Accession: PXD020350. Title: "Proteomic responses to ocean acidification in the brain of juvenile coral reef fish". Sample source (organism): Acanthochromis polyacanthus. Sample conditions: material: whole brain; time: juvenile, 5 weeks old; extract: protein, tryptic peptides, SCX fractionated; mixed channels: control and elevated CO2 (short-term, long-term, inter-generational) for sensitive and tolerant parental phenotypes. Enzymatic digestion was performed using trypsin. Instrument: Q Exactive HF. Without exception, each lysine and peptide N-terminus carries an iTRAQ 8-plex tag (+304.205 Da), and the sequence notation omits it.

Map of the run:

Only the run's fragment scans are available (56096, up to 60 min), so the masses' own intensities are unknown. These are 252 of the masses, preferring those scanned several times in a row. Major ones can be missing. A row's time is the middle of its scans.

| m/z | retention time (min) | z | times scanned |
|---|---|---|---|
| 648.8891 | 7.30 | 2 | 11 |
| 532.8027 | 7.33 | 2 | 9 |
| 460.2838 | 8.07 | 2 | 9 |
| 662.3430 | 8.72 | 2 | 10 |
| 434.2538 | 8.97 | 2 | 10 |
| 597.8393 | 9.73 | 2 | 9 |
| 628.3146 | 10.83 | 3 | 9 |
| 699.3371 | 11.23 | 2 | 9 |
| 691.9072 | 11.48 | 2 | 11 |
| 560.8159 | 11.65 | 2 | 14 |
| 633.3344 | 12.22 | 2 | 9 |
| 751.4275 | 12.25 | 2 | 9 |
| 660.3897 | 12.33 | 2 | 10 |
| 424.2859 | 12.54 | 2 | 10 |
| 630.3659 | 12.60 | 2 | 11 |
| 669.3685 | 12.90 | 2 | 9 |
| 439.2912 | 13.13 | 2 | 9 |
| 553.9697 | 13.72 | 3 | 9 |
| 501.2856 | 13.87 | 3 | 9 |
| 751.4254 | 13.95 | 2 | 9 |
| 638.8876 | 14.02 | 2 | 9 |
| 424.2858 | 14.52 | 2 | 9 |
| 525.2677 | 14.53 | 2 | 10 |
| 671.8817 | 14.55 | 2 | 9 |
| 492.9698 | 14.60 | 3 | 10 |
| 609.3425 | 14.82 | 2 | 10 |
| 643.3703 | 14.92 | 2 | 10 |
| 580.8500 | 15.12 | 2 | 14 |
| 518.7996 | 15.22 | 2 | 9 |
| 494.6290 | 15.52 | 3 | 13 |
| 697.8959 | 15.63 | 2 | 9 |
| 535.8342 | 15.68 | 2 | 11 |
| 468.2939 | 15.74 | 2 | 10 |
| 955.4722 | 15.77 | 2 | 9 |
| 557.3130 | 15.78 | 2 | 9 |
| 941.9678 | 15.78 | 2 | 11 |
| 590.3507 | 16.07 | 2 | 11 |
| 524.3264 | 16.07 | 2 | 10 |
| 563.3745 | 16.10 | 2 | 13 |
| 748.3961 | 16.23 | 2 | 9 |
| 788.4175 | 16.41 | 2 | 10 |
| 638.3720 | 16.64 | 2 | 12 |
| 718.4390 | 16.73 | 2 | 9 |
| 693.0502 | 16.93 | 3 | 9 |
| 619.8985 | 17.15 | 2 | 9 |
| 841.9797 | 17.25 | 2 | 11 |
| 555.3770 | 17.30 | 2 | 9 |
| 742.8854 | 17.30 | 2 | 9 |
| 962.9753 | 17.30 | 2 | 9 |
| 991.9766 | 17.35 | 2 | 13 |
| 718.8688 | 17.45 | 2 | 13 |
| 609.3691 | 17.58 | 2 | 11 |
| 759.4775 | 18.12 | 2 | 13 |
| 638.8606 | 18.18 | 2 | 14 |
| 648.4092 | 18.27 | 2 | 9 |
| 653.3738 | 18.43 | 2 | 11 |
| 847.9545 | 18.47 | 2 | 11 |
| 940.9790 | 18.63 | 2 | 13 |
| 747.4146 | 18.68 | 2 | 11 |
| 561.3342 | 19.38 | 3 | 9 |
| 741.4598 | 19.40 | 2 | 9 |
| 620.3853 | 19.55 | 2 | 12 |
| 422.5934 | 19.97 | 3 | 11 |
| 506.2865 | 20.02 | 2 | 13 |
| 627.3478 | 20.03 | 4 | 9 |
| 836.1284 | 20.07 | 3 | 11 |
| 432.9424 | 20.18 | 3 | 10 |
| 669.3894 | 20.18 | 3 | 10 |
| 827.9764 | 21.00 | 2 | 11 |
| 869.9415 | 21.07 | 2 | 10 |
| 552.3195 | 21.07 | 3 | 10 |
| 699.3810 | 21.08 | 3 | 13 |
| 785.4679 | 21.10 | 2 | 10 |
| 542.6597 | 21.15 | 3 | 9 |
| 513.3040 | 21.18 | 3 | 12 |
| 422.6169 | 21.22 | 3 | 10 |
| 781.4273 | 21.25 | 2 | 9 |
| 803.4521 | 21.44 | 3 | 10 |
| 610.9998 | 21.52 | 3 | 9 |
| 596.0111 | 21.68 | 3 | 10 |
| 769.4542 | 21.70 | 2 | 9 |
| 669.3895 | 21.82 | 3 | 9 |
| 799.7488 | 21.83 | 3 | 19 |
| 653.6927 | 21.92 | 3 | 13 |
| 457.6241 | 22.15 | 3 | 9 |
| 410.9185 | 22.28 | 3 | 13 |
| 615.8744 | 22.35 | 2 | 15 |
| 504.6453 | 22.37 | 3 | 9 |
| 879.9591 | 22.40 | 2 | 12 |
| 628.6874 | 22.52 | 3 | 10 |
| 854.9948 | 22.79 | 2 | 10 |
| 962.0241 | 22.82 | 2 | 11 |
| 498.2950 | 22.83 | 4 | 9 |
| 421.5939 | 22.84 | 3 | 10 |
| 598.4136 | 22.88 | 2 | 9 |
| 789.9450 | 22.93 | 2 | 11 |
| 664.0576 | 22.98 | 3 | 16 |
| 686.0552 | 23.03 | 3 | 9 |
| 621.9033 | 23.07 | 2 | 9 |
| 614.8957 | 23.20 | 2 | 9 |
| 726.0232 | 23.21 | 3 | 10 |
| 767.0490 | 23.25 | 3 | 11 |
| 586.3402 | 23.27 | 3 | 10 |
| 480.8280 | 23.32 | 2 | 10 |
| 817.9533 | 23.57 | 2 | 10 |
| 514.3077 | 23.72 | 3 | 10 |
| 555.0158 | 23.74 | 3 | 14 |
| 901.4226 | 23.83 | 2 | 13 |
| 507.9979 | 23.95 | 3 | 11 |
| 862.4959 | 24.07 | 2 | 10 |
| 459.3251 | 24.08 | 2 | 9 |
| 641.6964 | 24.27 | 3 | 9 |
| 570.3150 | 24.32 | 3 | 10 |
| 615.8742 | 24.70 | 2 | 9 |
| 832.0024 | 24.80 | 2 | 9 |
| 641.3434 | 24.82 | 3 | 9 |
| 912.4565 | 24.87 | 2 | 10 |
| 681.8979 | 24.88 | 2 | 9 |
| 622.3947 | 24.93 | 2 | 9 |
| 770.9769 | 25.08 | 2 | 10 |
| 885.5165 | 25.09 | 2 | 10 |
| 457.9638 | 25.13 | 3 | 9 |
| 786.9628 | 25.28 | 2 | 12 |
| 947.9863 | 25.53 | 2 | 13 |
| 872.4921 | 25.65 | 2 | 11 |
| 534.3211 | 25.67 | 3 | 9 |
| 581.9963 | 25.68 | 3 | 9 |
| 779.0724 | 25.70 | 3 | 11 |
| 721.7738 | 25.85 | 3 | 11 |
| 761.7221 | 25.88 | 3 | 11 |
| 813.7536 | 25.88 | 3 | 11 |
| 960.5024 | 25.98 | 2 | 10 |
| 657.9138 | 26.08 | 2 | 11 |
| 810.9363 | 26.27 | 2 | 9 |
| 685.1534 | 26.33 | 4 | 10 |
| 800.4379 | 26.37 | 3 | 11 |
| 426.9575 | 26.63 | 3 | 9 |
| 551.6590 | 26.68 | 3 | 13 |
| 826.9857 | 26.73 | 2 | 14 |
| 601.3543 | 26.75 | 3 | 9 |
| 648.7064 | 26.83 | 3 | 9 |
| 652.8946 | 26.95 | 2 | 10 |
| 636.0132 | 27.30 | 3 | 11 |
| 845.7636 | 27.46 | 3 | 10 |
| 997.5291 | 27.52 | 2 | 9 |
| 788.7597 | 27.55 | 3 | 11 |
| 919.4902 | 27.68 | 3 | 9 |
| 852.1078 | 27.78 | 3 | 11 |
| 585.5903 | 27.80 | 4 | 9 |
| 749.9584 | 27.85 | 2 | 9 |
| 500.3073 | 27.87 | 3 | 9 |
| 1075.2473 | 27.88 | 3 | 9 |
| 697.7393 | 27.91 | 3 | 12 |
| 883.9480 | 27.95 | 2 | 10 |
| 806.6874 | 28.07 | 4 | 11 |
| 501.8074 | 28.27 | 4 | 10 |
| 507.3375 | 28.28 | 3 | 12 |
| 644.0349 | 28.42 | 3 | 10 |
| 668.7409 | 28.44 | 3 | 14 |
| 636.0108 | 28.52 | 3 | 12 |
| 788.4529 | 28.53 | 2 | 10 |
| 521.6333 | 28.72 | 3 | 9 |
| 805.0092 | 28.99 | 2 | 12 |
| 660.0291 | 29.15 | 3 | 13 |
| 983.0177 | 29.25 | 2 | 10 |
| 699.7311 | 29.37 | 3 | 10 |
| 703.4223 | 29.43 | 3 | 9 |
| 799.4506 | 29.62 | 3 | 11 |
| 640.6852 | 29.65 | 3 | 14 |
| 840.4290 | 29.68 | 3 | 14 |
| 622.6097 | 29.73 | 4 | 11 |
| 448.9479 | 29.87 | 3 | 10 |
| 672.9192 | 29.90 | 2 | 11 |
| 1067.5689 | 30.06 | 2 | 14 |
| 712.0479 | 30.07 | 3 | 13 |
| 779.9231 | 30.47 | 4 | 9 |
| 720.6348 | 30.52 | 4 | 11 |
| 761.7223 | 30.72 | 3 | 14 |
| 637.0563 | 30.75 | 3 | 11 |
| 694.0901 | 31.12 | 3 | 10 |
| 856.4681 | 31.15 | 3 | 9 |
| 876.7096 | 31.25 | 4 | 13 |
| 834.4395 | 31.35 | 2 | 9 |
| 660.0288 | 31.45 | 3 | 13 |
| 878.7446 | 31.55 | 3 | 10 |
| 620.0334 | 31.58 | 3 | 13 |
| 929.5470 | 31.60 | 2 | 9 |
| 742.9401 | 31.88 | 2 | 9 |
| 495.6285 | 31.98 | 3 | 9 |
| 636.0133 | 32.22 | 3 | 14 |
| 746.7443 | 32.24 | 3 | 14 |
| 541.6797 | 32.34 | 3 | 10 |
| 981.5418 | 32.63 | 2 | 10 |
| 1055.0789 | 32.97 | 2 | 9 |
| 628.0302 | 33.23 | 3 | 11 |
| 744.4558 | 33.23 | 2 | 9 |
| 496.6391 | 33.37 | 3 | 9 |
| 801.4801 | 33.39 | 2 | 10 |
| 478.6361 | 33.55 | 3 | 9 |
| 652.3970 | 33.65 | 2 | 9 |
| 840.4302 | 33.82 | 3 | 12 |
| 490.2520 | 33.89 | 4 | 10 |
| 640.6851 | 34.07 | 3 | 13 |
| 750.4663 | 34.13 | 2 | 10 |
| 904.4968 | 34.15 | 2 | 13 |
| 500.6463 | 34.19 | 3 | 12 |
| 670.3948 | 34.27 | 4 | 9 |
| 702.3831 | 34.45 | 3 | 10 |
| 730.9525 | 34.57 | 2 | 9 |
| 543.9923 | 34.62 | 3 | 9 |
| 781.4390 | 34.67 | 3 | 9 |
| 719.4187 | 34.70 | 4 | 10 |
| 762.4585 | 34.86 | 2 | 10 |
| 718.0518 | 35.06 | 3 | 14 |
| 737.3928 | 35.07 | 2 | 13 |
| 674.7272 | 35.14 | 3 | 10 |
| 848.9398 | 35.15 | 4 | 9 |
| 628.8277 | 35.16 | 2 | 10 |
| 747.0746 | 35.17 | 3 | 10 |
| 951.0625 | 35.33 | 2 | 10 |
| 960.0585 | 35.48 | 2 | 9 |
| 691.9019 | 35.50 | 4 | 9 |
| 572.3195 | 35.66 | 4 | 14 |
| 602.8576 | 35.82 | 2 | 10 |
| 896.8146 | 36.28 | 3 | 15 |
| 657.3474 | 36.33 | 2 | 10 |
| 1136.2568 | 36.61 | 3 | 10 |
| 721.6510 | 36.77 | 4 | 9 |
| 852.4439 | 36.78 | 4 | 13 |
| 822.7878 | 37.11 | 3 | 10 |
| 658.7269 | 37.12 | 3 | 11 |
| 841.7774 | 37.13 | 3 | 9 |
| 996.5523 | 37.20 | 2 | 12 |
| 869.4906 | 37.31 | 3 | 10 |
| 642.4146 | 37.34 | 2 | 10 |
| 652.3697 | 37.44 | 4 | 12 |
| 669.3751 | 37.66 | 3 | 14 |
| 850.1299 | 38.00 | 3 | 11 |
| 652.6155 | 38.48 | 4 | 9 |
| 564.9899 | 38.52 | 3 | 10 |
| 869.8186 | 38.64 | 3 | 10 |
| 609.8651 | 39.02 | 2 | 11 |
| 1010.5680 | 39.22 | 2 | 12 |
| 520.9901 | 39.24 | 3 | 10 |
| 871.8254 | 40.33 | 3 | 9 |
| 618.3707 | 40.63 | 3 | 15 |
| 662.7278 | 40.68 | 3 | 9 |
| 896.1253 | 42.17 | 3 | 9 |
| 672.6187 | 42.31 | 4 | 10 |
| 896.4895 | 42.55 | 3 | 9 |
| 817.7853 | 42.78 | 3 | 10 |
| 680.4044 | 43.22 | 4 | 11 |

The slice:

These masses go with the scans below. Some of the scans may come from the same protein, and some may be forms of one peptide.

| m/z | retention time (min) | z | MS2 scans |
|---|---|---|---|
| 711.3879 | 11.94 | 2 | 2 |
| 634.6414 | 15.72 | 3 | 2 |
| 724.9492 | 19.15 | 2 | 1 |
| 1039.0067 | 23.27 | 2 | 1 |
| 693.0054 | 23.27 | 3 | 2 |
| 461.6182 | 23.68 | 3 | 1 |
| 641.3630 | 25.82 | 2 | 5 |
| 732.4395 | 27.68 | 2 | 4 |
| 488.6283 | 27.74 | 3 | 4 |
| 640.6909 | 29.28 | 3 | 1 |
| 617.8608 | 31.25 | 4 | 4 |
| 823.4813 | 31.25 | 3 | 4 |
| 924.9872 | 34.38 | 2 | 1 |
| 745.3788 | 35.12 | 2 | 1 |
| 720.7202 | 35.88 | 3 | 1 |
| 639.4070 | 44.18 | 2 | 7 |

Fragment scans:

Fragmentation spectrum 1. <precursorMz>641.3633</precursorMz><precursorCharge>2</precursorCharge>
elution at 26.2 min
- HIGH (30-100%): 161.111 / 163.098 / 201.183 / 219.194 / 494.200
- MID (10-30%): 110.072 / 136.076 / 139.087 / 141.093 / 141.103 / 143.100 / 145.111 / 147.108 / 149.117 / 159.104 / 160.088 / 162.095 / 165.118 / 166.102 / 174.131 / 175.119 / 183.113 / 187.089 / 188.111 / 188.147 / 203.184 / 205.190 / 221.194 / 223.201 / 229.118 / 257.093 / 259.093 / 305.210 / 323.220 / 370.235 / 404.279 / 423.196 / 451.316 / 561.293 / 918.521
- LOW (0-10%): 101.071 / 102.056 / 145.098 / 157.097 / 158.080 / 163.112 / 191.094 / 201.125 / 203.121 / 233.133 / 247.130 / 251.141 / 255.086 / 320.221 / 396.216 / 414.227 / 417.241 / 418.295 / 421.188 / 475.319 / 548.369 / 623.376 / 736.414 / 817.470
Marked peaks: 247.130 y2+; 404.279 b1+; 736.414 b5+; 229.118 y2-H2O+; 817.470 b6-H2O+; 918.521 b7-H2O+; 102.056 imm E; 305.210 whole tag
Possible identities:
#1 VTGSSVTVEV (0.90)

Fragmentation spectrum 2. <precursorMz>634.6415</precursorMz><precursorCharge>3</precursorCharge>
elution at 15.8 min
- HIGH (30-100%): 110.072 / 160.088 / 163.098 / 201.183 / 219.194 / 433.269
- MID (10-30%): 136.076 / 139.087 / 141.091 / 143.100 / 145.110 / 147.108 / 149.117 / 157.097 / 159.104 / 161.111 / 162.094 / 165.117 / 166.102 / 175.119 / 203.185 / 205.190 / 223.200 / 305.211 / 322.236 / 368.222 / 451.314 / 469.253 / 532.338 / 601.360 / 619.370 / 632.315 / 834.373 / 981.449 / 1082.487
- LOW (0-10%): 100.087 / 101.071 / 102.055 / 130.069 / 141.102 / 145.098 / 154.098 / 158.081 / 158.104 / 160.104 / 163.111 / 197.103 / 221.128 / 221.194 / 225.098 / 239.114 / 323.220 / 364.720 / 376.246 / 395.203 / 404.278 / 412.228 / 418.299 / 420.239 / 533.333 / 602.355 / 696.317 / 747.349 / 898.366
Marked peaks: 175.119 y1+; 696.317 y6+; 898.366 y8+; 433.269 b1+; 532.338 b2+; 619.370 b3+; 412.228 y4-CH4SO+; 469.253 y5-CH4SO+; 632.315 y6-CH4SO+; 834.373 y8-CH4SO+; 1082.487 y10-CH4SO+; 601.360 b3-H2O+; 420.239 b5-H2O++; 101.071 imm Q; 110.072 imm H; 136.076 imm Y; 305.211 whole tag
Possible identities:
#1 QVSHTFSDYGPGM(ox)R (0.90)

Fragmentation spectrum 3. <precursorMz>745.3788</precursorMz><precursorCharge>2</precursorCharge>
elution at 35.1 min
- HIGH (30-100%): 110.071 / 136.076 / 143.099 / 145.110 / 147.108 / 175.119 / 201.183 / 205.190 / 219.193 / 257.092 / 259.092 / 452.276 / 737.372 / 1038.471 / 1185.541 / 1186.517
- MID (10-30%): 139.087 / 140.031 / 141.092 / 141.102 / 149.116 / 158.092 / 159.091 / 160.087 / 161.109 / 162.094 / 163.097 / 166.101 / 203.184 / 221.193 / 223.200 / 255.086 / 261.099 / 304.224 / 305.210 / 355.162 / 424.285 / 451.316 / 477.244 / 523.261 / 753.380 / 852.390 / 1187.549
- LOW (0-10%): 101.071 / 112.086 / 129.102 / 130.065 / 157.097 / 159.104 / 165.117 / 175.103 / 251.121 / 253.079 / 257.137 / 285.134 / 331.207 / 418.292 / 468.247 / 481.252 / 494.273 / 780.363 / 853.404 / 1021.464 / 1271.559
Marked peaks: 175.119 y1+; 331.207 y3+; 494.273 y4+; 737.372 y6+; 852.390 y7+; 1038.471 y8+; 452.276 b1+; 753.380 b3+; 158.092 y1-NH3+; 477.244 y4-NH3+; 1021.464 y8-NH3+; 424.285 a1+; 112.086 imm R-NH3; 136.076 imm Y; 159.091 imm W; 305.210 whole tag
Possible identities:
#1 FWDGWYGVR (0.99)

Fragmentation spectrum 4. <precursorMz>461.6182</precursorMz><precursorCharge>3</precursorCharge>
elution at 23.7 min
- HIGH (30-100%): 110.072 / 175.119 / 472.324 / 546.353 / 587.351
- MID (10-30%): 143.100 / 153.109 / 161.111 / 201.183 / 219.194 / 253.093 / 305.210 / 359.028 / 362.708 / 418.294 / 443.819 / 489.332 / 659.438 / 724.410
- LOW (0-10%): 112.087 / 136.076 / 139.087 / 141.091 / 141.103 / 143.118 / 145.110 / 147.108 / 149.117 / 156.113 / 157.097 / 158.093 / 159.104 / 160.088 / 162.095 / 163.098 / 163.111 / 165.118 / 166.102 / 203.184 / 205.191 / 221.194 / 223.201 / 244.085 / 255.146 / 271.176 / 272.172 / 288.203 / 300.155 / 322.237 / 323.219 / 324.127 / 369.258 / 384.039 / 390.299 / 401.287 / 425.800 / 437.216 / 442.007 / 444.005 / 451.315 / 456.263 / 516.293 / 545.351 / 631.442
Marked peaks: 175.119 y1+; 288.203 y2+; 401.287 y3+; 472.324 y4+; 587.351 y5+; 724.410 y6+; 362.708 y6++; 418.294 b1+; 489.332 b2+; 546.353 b3+; 659.438 b4+; 456.263 b6++; 158.093 y1-NH3+; 271.176 y2-NH3+; 390.299 a1+; 631.442 a4+; 253.093 int. HD; 300.155 int. DAI; 324.127 int. HDA; 437.216 int. IHDA; 110.072 imm H; 112.087 imm R-NH3; 305.210 whole tag
Possible identities:
#1 LAGIHDAILR (0.99)

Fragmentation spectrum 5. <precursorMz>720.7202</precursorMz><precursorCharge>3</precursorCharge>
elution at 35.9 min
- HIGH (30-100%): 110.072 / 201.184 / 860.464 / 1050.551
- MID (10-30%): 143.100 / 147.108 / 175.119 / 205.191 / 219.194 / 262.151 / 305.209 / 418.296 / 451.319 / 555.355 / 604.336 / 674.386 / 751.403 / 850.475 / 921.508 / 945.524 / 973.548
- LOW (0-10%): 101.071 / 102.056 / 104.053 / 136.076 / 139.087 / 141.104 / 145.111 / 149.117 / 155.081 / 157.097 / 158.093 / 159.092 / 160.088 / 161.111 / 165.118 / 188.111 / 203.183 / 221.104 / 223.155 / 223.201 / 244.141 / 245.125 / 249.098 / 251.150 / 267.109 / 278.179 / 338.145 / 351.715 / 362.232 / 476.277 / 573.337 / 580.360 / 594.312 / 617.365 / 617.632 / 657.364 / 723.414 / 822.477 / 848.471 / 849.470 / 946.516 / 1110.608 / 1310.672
Marked peaks: 175.119 y1+; 262.151 y2+; 617.365 y5+; 674.386 y6+; 860.464 y7+; 973.548 y8+; 1110.608 y9+; 1310.672 y11+; 362.232 b1+; 476.277 b2+; 604.336 b3+; 751.403 b4+; 850.475 b5+; 921.508 b6+; 1050.551 b7+; 594.312 b8++; 158.093 y1-NH3+; 244.141 y2-H2O+; 245.125 y2-NH3+; 657.364 y6-NH3+; 723.414 a4+; 822.477 a5+; 223.155 int. HL-CO; 249.098 int. EH-H2O; 251.150 int. HL; 267.109 int. EH; 338.145 int. AEH; 101.071 imm Q; 102.056 imm E; 110.072 imm H; 159.092 imm W
Possible identities:
#1 GNQFVAEHLWGLLESR (0.99)

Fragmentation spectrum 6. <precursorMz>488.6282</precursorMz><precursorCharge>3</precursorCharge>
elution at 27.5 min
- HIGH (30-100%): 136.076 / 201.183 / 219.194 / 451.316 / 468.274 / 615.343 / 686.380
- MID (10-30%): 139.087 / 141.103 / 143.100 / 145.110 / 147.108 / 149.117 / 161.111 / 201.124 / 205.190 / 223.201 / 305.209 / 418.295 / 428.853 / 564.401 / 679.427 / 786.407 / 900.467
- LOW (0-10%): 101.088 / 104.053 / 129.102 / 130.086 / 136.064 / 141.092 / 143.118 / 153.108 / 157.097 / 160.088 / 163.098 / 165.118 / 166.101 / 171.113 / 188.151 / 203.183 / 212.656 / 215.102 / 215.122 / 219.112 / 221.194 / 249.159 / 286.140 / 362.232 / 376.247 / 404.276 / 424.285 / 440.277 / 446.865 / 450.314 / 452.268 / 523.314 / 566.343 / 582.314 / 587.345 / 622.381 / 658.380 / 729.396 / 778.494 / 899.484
Marked peaks: 451.316 y1+; 564.401 y2+; 679.427 y3+; 778.494 y4+; 468.274 b1+; 615.343 b2+; 686.380 b3+; 900.467 b5+; 440.277 a1+; 587.345 a2+; 658.380 a3+; 286.140 int. AVD; 136.076 imm Y; 305.209 whole tag
Possible identities:
#1 YFAVDLK (0.99)

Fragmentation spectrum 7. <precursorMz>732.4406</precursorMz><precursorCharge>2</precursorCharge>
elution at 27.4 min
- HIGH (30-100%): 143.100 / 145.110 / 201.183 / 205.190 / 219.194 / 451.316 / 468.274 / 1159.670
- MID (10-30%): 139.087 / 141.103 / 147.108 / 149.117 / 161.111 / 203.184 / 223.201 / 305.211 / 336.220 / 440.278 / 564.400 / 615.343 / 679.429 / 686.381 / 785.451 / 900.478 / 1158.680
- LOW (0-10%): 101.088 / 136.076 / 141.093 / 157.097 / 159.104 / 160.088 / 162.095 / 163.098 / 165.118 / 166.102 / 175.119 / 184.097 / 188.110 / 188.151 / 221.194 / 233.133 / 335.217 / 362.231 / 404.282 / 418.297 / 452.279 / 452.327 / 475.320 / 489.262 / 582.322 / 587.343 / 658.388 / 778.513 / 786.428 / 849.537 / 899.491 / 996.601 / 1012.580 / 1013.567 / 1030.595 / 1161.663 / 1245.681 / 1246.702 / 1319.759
Same neutral mass as scan 6, in a different charge state and at about the same time. Recurring here: that scan's b1+, b2+, b3+, b5+, y1+, y2+ and y3+.
Marked peaks: 451.316 y1+; 564.400 y2+; 679.429 y3+; 849.537 y5+; 996.601 y6+; 468.274 b1+; 615.343 b2+; 686.381 b3+; 785.451 b4+; 900.478 b5+; 1013.567 b6+; 440.278 a1+; 587.343 a2+; 658.388 a3+; 136.076 imm Y; 305.211 whole tag
Possible identities:
#1 YFAVDLK (0.99)

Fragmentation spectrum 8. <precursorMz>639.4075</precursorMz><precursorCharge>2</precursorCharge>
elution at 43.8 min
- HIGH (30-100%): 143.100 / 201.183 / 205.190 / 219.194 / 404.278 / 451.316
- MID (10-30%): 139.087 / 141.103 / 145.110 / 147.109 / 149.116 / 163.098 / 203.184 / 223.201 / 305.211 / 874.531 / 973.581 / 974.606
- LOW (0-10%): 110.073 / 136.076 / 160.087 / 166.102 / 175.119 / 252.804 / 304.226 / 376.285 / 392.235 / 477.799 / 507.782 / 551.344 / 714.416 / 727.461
Marked peaks: none made
Possible identities: no reliable match

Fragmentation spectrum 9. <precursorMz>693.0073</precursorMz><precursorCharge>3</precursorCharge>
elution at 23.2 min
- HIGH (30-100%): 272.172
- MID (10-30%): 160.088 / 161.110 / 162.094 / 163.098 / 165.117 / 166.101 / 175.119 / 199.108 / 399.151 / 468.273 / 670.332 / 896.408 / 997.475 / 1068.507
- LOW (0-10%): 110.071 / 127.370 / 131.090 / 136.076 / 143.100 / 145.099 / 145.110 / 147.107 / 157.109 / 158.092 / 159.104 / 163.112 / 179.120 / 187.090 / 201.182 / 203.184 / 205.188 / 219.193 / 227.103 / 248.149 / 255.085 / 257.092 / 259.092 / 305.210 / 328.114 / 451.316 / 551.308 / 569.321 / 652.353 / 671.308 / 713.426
Marked peaks: 175.119 y1+; 272.172 y2+; 896.408 y8+; 468.273 b1+; 569.321 b2+; 997.475 b6+; 1068.507 b7+; 157.109 y1-H2O+; 158.092 y1-NH3+; 551.308 b2-H2O+; 652.353 b3-H2O+; 199.108 int. TP; 227.103 int. PE; 328.114 int. PDD; 399.151 int. PDDA; 136.076 imm Y; 305.210 whole tag
Possible identities:
#1 YTTPDDAIPEPGEDPR (0.90)

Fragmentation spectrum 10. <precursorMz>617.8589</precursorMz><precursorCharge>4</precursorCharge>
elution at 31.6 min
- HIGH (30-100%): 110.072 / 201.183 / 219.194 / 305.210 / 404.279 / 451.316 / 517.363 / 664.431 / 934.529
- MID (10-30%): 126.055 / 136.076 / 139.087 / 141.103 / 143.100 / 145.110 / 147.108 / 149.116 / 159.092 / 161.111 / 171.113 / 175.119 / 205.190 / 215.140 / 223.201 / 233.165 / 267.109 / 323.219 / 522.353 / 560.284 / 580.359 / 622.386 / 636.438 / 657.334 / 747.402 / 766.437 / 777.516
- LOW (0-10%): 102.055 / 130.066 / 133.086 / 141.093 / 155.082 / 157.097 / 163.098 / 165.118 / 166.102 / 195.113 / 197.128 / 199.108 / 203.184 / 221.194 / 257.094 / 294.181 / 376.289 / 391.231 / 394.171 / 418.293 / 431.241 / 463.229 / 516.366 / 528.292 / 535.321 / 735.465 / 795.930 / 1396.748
Marked peaks: 451.316 y1+; 580.359 y2+; 766.437 y3+; 934.529 y5+; 1396.748 y9+; 747.402 y10++; 795.930 y11++; 404.279 b1+; 517.363 b2+; 664.431 b3+; 777.516 b4+; 376.289 a1+; 636.438 a3+; 171.113 int. TP-CO; 195.113 int. PP; 197.128 int. PV; 199.108 int. TP; 215.140 int. IT; 267.109 int. HE; 294.181 int. PPV; 391.231 int. PPPV; 431.241 int. PPVH; 463.229 int. PVHE; 528.292 int. PPPVH; 560.284 int. PPVHE; 657.334 int. PPPVHE; 102.055 imm E; 110.072 imm H; 159.092 imm W; 305.210 whole tag
Possible identities:
#1 VIFITPPPVHEPAWEK (0.99)

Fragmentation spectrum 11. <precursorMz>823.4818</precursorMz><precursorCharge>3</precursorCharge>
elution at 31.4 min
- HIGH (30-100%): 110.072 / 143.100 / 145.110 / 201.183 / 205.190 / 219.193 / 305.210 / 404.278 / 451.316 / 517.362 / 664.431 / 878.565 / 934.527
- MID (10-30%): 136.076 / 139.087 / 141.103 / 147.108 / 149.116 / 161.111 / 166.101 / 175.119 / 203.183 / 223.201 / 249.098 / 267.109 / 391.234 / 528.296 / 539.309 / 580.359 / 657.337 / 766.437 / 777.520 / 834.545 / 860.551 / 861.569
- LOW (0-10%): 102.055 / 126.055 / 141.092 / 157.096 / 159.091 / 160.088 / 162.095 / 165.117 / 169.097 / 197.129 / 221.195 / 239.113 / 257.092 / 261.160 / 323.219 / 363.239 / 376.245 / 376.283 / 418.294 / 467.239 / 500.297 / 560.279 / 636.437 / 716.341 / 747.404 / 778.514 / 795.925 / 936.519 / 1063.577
The same neutral mass as scan 10, at another charge and at about the same time. The peaks in common include that scan's b3+, b4+, y1+, y2+, y3+, y5+, y10++ and y11++.
Marked peaks: 451.316 y1+; 580.359 y2+; 766.437 y3+; 934.527 y5+; 1063.577 y6+; 747.404 y10++; 795.925 y11++; 404.278 b1+; 517.362 b2+; 664.431 b3+; 777.520 b4+; 878.565 b5+; 860.551 b5-H2O+; 376.283 a1+; 636.437 a3+; 141.103 int. PA-CO; 169.097 int. PA; 197.129 int. PV; 239.113 int. HE-CO; 249.098 int. HE-H2O; 261.160 int. IF; 267.109 int. HE; 391.234 int. PPPV; 560.279 int. PPVHE; 657.337 int. PPPVHE; 102.055 imm E; 110.072 imm H; 159.091 imm W; 305.210 whole tag
Possible identities:
#1 VIFITPPPVHEPAWEK (0.90)

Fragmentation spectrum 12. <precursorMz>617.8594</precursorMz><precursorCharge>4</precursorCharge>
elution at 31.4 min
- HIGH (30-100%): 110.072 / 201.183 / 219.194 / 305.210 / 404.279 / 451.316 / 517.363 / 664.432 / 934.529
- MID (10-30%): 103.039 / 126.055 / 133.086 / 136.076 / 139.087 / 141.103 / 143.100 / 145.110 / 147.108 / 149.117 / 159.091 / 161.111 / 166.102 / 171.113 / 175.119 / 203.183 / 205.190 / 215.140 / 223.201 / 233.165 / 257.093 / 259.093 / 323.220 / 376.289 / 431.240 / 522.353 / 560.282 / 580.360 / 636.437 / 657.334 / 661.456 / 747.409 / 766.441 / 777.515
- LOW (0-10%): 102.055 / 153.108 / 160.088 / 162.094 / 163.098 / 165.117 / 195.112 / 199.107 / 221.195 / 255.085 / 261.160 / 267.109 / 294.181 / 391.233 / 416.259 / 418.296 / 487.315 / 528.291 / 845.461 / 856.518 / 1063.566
Same precursor as scan 10 and at about the same time. Shared peaks include that scan's b2+, b3+, b4+, y1+, y2+, y3+, y5+ and y10++.
Marked peaks: 451.316 y1+; 580.360 y2+; 766.441 y3+; 934.529 y5+; 1063.566 y6+; 747.409 y10++; 404.279 b1+; 517.363 b2+; 664.432 b3+; 777.515 b4+; 376.289 a1+; 636.437 a3+; 171.113 int. TP-CO; 195.112 int. PP; 199.107 int. TP; 215.140 int. IT; 233.165 int. IF-CO; 261.160 int. IF; 267.109 int. HE; 294.181 int. PPV; 391.233 int. PPPV; 431.240 int. PPVH; 528.291 int. PPPVH; 560.282 int. PPVHE; 657.334 int. PPPVHE; 102.055 imm E; 110.072 imm H; 159.091 imm W; 305.210 whole tag
Possible identities:
#1 VIFITPPPVHEPAWEK (0.99)

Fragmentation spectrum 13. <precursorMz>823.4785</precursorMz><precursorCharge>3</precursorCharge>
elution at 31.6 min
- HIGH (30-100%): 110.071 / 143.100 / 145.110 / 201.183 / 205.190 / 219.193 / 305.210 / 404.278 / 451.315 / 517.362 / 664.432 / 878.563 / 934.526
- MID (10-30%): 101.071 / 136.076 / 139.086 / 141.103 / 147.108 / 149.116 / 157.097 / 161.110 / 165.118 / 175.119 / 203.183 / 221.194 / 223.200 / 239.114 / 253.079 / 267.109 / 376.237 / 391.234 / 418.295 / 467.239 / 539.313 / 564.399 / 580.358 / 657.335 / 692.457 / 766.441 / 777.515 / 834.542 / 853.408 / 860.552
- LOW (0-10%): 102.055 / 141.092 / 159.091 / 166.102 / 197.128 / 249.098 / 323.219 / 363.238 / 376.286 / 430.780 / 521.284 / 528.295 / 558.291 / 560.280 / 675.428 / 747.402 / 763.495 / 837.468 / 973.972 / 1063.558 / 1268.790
Same neutral mass as scan 12, in a different charge state and at about the same time. Shared peaks include that scan's b3+, b4+, y1+, y2+, y3+, y5+, y6+ and y10++.
Marked peaks: 451.315 y1+; 580.358 y2+; 766.441 y3+; 837.468 y4+; 934.526 y5+; 1063.558 y6+; 747.402 y10++; 404.278 b1+; 517.362 b2+; 664.432 b3+; 777.515 b4+; 878.563 b5+; 1268.790 b9+; 860.552 b5-H2O+; 376.286 a1+; 391.234 int. PPPV; 560.280 int. PPVHE; 657.335 int. PPPVHE; 102.055 imm E; 110.071 imm H; 159.091 imm W; 305.210 whole tag
Possible identities:
#1 VIFITPPPVHEPAWEK (0.99)

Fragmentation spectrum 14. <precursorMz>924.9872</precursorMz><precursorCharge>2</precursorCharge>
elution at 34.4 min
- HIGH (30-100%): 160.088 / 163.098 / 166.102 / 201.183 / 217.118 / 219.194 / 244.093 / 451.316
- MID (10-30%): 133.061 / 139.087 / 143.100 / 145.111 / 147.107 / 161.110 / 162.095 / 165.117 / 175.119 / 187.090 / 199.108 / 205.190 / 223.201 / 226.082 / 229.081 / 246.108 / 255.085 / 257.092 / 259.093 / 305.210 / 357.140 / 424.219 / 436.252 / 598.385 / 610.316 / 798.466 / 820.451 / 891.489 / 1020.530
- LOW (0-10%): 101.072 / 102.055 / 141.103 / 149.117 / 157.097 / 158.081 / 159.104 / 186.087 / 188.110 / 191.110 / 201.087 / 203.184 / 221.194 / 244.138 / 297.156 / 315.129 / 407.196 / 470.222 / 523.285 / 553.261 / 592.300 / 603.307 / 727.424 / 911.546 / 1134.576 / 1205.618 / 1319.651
Marked peaks: 217.118 y2+; 436.252 b1+; 523.285 b2+; 610.316 b3+; 820.451 b5+; 891.489 b6+; 1020.530 b7+; 1134.576 b8+; 1205.618 b9+; 1319.651 b10+; 102.055 y1-H2O+; 199.108 y2-H2O+; 592.300 b3-H2O+; 315.129 int. AEN; 305.210 whole tag
Possible identities:
#1 MSSPLAENANISLPT (0.99)

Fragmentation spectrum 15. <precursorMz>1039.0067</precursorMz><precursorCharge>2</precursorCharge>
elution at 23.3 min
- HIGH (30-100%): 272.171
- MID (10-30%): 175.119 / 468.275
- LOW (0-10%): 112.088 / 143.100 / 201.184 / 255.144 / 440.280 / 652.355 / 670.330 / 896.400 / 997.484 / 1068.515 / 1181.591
The same neutral mass as scan 9, at another charge and at about the same time. Recurring here: scan 9's b1+, b6+, b7+, y1+ and y2+.
Marked peaks: 175.119 y1+; 272.171 y2+; 468.275 b1+; 997.484 b6+; 1068.515 b7+; 1181.591 b8+; 255.144 y2-NH3+; 652.355 b3-H2O+; 440.280 a1+; 112.088 imm R-NH3
Possible identities:
#1 YTTPDDAIPEPGEDPR (0.90)

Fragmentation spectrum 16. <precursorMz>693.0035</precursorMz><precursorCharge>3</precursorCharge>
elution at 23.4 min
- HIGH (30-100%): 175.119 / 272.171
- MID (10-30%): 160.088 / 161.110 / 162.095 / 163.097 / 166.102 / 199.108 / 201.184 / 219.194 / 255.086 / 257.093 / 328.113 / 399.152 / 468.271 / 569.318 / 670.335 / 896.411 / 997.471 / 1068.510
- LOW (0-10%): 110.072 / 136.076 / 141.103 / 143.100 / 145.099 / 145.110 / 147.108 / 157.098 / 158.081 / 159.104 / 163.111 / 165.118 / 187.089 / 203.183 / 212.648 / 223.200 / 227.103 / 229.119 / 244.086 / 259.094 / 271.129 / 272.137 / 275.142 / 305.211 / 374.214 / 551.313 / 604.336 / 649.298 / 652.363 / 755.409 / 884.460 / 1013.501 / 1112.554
Same neutral mass as scan 15, in a different charge state and at about the same time. Shared peaks include scan 15's b1+, b6+, b7+, y1+ and y2+.
Marked peaks: 175.119 y1+; 272.171 y2+; 896.411 y8+; 468.271 b1+; 569.318 b2+; 997.471 b6+; 1068.510 b7+; 551.313 b2-H2O+; 652.363 b3-H2O+; 328.113 int. PDD; 399.152 int. PDDA; 136.076 imm Y; 305.211 whole tag
Possible identities:
#1 YTTPDDAIPEPGEDPR (0.90)

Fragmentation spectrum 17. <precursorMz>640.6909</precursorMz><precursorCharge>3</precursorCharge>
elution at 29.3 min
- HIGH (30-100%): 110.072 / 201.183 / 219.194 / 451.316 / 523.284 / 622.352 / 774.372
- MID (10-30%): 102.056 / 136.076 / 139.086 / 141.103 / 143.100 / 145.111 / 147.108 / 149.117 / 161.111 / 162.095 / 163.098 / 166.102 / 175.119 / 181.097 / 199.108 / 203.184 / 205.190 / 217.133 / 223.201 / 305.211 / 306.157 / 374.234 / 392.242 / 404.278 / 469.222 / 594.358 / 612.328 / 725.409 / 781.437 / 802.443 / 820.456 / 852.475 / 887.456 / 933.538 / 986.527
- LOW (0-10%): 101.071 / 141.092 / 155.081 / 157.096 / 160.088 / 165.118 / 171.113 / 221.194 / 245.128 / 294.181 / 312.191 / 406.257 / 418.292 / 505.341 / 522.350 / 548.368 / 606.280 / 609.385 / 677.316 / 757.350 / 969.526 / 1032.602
Marked peaks: none made
Possible identities: unknown
Part of the spectrum fits: SMVPTLVIPAHYMR [z=3] - 175.119 y1+; 306.157 y2+; 469.222 y3+; 523.284 b2+; 606.280 y4+; 622.352 b3+; 677.316 y5+; 774.372 y6+; 820.456 b5+; 887.456 y7+; 933.538 b6+; 986.527 y8+; 1032.602 b7+

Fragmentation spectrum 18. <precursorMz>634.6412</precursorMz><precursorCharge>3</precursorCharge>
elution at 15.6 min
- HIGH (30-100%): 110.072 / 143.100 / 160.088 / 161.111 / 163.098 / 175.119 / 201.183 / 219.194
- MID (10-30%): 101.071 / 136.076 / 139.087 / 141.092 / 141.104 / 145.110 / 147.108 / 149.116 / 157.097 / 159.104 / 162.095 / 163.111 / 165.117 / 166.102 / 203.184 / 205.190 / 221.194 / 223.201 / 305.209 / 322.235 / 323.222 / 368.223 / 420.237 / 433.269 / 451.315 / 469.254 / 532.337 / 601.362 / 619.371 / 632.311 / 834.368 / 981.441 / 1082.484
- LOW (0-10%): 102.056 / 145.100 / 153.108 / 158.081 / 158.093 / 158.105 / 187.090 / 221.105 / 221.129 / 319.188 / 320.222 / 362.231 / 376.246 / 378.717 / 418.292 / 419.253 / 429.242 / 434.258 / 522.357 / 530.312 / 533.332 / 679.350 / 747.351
The same precursor as scan 2 and at about the same time. Recurring here: that scan's b1+, b2+, b3+ and y1+.
Marked peaks: 175.119 y1+; 433.269 b1+; 532.337 b2+; 619.371 b3+; 378.717 b4++; 429.242 b5++; 158.093 y1-NH3+; 469.254 y5-CH4SO+; 632.311 y6-CH4SO+; 834.368 y8-CH4SO+; 981.441 y9-CH4SO+; 1082.484 y10-CH4SO+; 601.362 b3-H2O+; 420.237 b5-H2O++; 101.071 imm Q; 110.072 imm H; 136.076 imm Y; 305.209 whole tag
Possible identities:
#1 QVSHTFSDYGPGM(ox)R (0.90)

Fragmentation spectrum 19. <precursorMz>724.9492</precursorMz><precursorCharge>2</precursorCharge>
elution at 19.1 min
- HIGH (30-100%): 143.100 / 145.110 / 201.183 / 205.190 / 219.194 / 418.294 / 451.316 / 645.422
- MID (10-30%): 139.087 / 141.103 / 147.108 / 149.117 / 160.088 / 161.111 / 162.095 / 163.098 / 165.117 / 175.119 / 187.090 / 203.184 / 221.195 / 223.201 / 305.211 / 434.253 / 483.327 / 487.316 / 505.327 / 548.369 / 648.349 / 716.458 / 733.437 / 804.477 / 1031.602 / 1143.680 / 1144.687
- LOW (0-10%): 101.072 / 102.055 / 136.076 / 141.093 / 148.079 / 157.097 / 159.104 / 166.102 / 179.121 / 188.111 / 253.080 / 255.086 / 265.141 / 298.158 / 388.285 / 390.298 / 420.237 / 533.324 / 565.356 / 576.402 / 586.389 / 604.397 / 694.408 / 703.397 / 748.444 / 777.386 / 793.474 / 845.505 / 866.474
Marked peaks: 451.316 y1+; 548.369 y2+; 645.422 y3+; 716.458 y4+; 845.505 y5+; 1031.602 y7+; 418.294 b1+; 505.327 b2+; 604.397 b3+; 733.437 b4+; 804.477 b5+; 487.316 b2-H2O+; 586.389 b3-H2O+; 390.298 a1+; 576.402 a3+; 102.055 imm E; 305.211 whole tag
Possible identities:
#1 LSVEAPPK (0.99)

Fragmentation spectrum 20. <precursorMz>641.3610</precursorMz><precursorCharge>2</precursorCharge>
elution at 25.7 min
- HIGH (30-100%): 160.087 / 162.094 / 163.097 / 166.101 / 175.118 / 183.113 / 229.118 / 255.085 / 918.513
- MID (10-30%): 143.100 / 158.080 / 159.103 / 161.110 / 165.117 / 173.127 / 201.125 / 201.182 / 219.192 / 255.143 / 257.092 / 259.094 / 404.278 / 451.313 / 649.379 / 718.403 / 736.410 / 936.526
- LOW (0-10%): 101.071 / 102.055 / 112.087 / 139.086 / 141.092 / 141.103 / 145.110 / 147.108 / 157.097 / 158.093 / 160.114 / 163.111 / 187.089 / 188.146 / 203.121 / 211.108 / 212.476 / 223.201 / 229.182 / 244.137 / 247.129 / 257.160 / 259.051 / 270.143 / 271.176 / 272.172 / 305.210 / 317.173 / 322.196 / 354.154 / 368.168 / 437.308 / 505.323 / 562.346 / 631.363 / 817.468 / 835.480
Same precursor as scan 1 and at about the same time. Shared peaks include that scan's b1+, b5+ and y2+.
Marked peaks: 247.129 y2+; 404.278 b1+; 505.323 b2+; 562.346 b3+; 649.379 b4+; 736.410 b5+; 835.480 b6+; 936.526 b7+; 229.118 y2-H2O+; 631.363 b4-H2O+; 718.403 b5-H2O+; 817.468 b6-H2O+; 918.513 b7-H2O+; 102.055 imm E; 305.210 whole tag
Possible identities:
#1 VTGSSVTVEV (0.99)

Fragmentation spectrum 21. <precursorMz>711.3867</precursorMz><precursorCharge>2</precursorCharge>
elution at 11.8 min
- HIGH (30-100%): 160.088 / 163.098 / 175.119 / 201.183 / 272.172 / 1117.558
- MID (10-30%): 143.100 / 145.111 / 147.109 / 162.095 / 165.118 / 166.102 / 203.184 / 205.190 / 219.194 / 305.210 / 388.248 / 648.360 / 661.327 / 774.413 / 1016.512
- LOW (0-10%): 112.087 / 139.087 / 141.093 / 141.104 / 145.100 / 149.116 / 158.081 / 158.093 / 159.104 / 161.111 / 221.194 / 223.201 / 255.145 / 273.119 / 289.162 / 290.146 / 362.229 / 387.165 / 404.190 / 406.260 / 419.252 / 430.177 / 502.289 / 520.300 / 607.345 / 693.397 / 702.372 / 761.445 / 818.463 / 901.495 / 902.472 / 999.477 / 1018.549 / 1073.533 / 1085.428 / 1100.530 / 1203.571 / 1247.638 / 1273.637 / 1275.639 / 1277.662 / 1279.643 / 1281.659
Marked peaks: 175.119 y1+; 290.146 y2+; 404.190 y3+; 661.327 y6+; 774.413 y7+; 902.472 y8+; 1016.512 y9+; 406.260 b1+; 520.300 b2+; 648.360 b3+; 761.445 b4+; 818.463 b5+; 1247.638 b9+; 158.093 y1-NH3+; 273.119 y2-NH3+; 387.165 y3-NH3+; 999.477 y9-NH3+; 502.289 b2-H2O+; 901.495 b6-H2O+; 702.372 parent-H2O++; 112.087 imm R-NH3; 305.210 whole tag
Possible identities:
#1 TNQIGTVNDR (0.99)

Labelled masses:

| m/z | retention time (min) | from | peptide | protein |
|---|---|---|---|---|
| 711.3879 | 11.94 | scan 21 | TNQIGTVNDR | IST1 homolog (A0A3Q1ECX9) |
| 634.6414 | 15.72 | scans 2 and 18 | QVSHTFSDYGPGM(ox)R | F-box protein 2 (A0A3Q1GTF2) |
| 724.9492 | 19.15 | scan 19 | LSVEAPPK | IST1 homolog (A0A3Q1ECX9) |
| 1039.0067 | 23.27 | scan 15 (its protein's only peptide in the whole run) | YTTPDDAIPEPGEDPR | GNAS (rests on one peptide) |
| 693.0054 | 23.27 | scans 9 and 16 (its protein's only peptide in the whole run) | YTTPDDAIPEPGEDPR | GNAS (rests on one peptide) |
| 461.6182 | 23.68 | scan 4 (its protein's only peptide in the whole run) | LAGIHDAILR | Iron-sulfur clusters transporter ABCB7, mitochondrial (A0A3Q1EIR7) (rests on one peptide) |
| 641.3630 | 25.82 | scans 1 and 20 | VTGSSVTVEV | F-box protein 2 (A0A3Q1GTF2) |
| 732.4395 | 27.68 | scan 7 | YFAVDLK | Adenylate cyclase activating polypeptide 1a (pituitary) receptor type I (A0A3Q1G5X6) |
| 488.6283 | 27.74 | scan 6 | YFAVDLK | Adenylate cyclase activating polypeptide 1a (pituitary) receptor type I (A0A3Q1G5X6) |
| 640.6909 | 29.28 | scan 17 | no label | - |
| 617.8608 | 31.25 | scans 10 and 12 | VIFITPPPVHEPAWEK | Isoamyl acetate-hydrolyzing esterase 1 homolog (A0A3Q1FAJ1) |
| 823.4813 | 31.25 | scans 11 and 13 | VIFITPPPVHEPAWEK | Isoamyl acetate-hydrolyzing esterase 1 homolog (A0A3Q1FAJ1) |
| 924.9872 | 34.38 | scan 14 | MSSPLAENANISLPT | Adenylate cyclase activating polypeptide 1a (pituitary) receptor type I (A0A3Q1G5X6) |
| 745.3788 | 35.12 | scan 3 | FWDGWYGVR | F-box protein 2 (A0A3Q1GTF2) |
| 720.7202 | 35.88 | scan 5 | GNQFVAEHLWGLLESR | Isoamyl acetate-hydrolyzing esterase 1 homolog (A0A3Q1FAJ1) |
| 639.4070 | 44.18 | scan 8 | no label | - |

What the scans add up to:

- Scans 1, 2, 3, 18 and 20: 3 peptides of F-box protein 2 (A0A3Q1GTF2). These scans cover residues 132-145 and 158-176 of its 176 residues.
- Scans 5, 10, 11, 12 and 13: 2 peptides of Isoamyl acetate-hydrolyzing esterase 1 homolog (A0A3Q1FAJ1). These scans cover residues 133-148 and 210-225 of its 252 residues.
- Scans 6, 7 and 14: 2 peptides of Adenylate cyclase activating polypeptide 1a (pituitary) receptor type I (A0A3Q1G5X6). These scans cover residues 421-427 and 457-471 of its 471 residues.
- Scans 19 and 21: 2 peptides of IST1 homolog (A0A3Q1ECX9). These scans cover residues 139-148 and 153-160 of its 353 residues.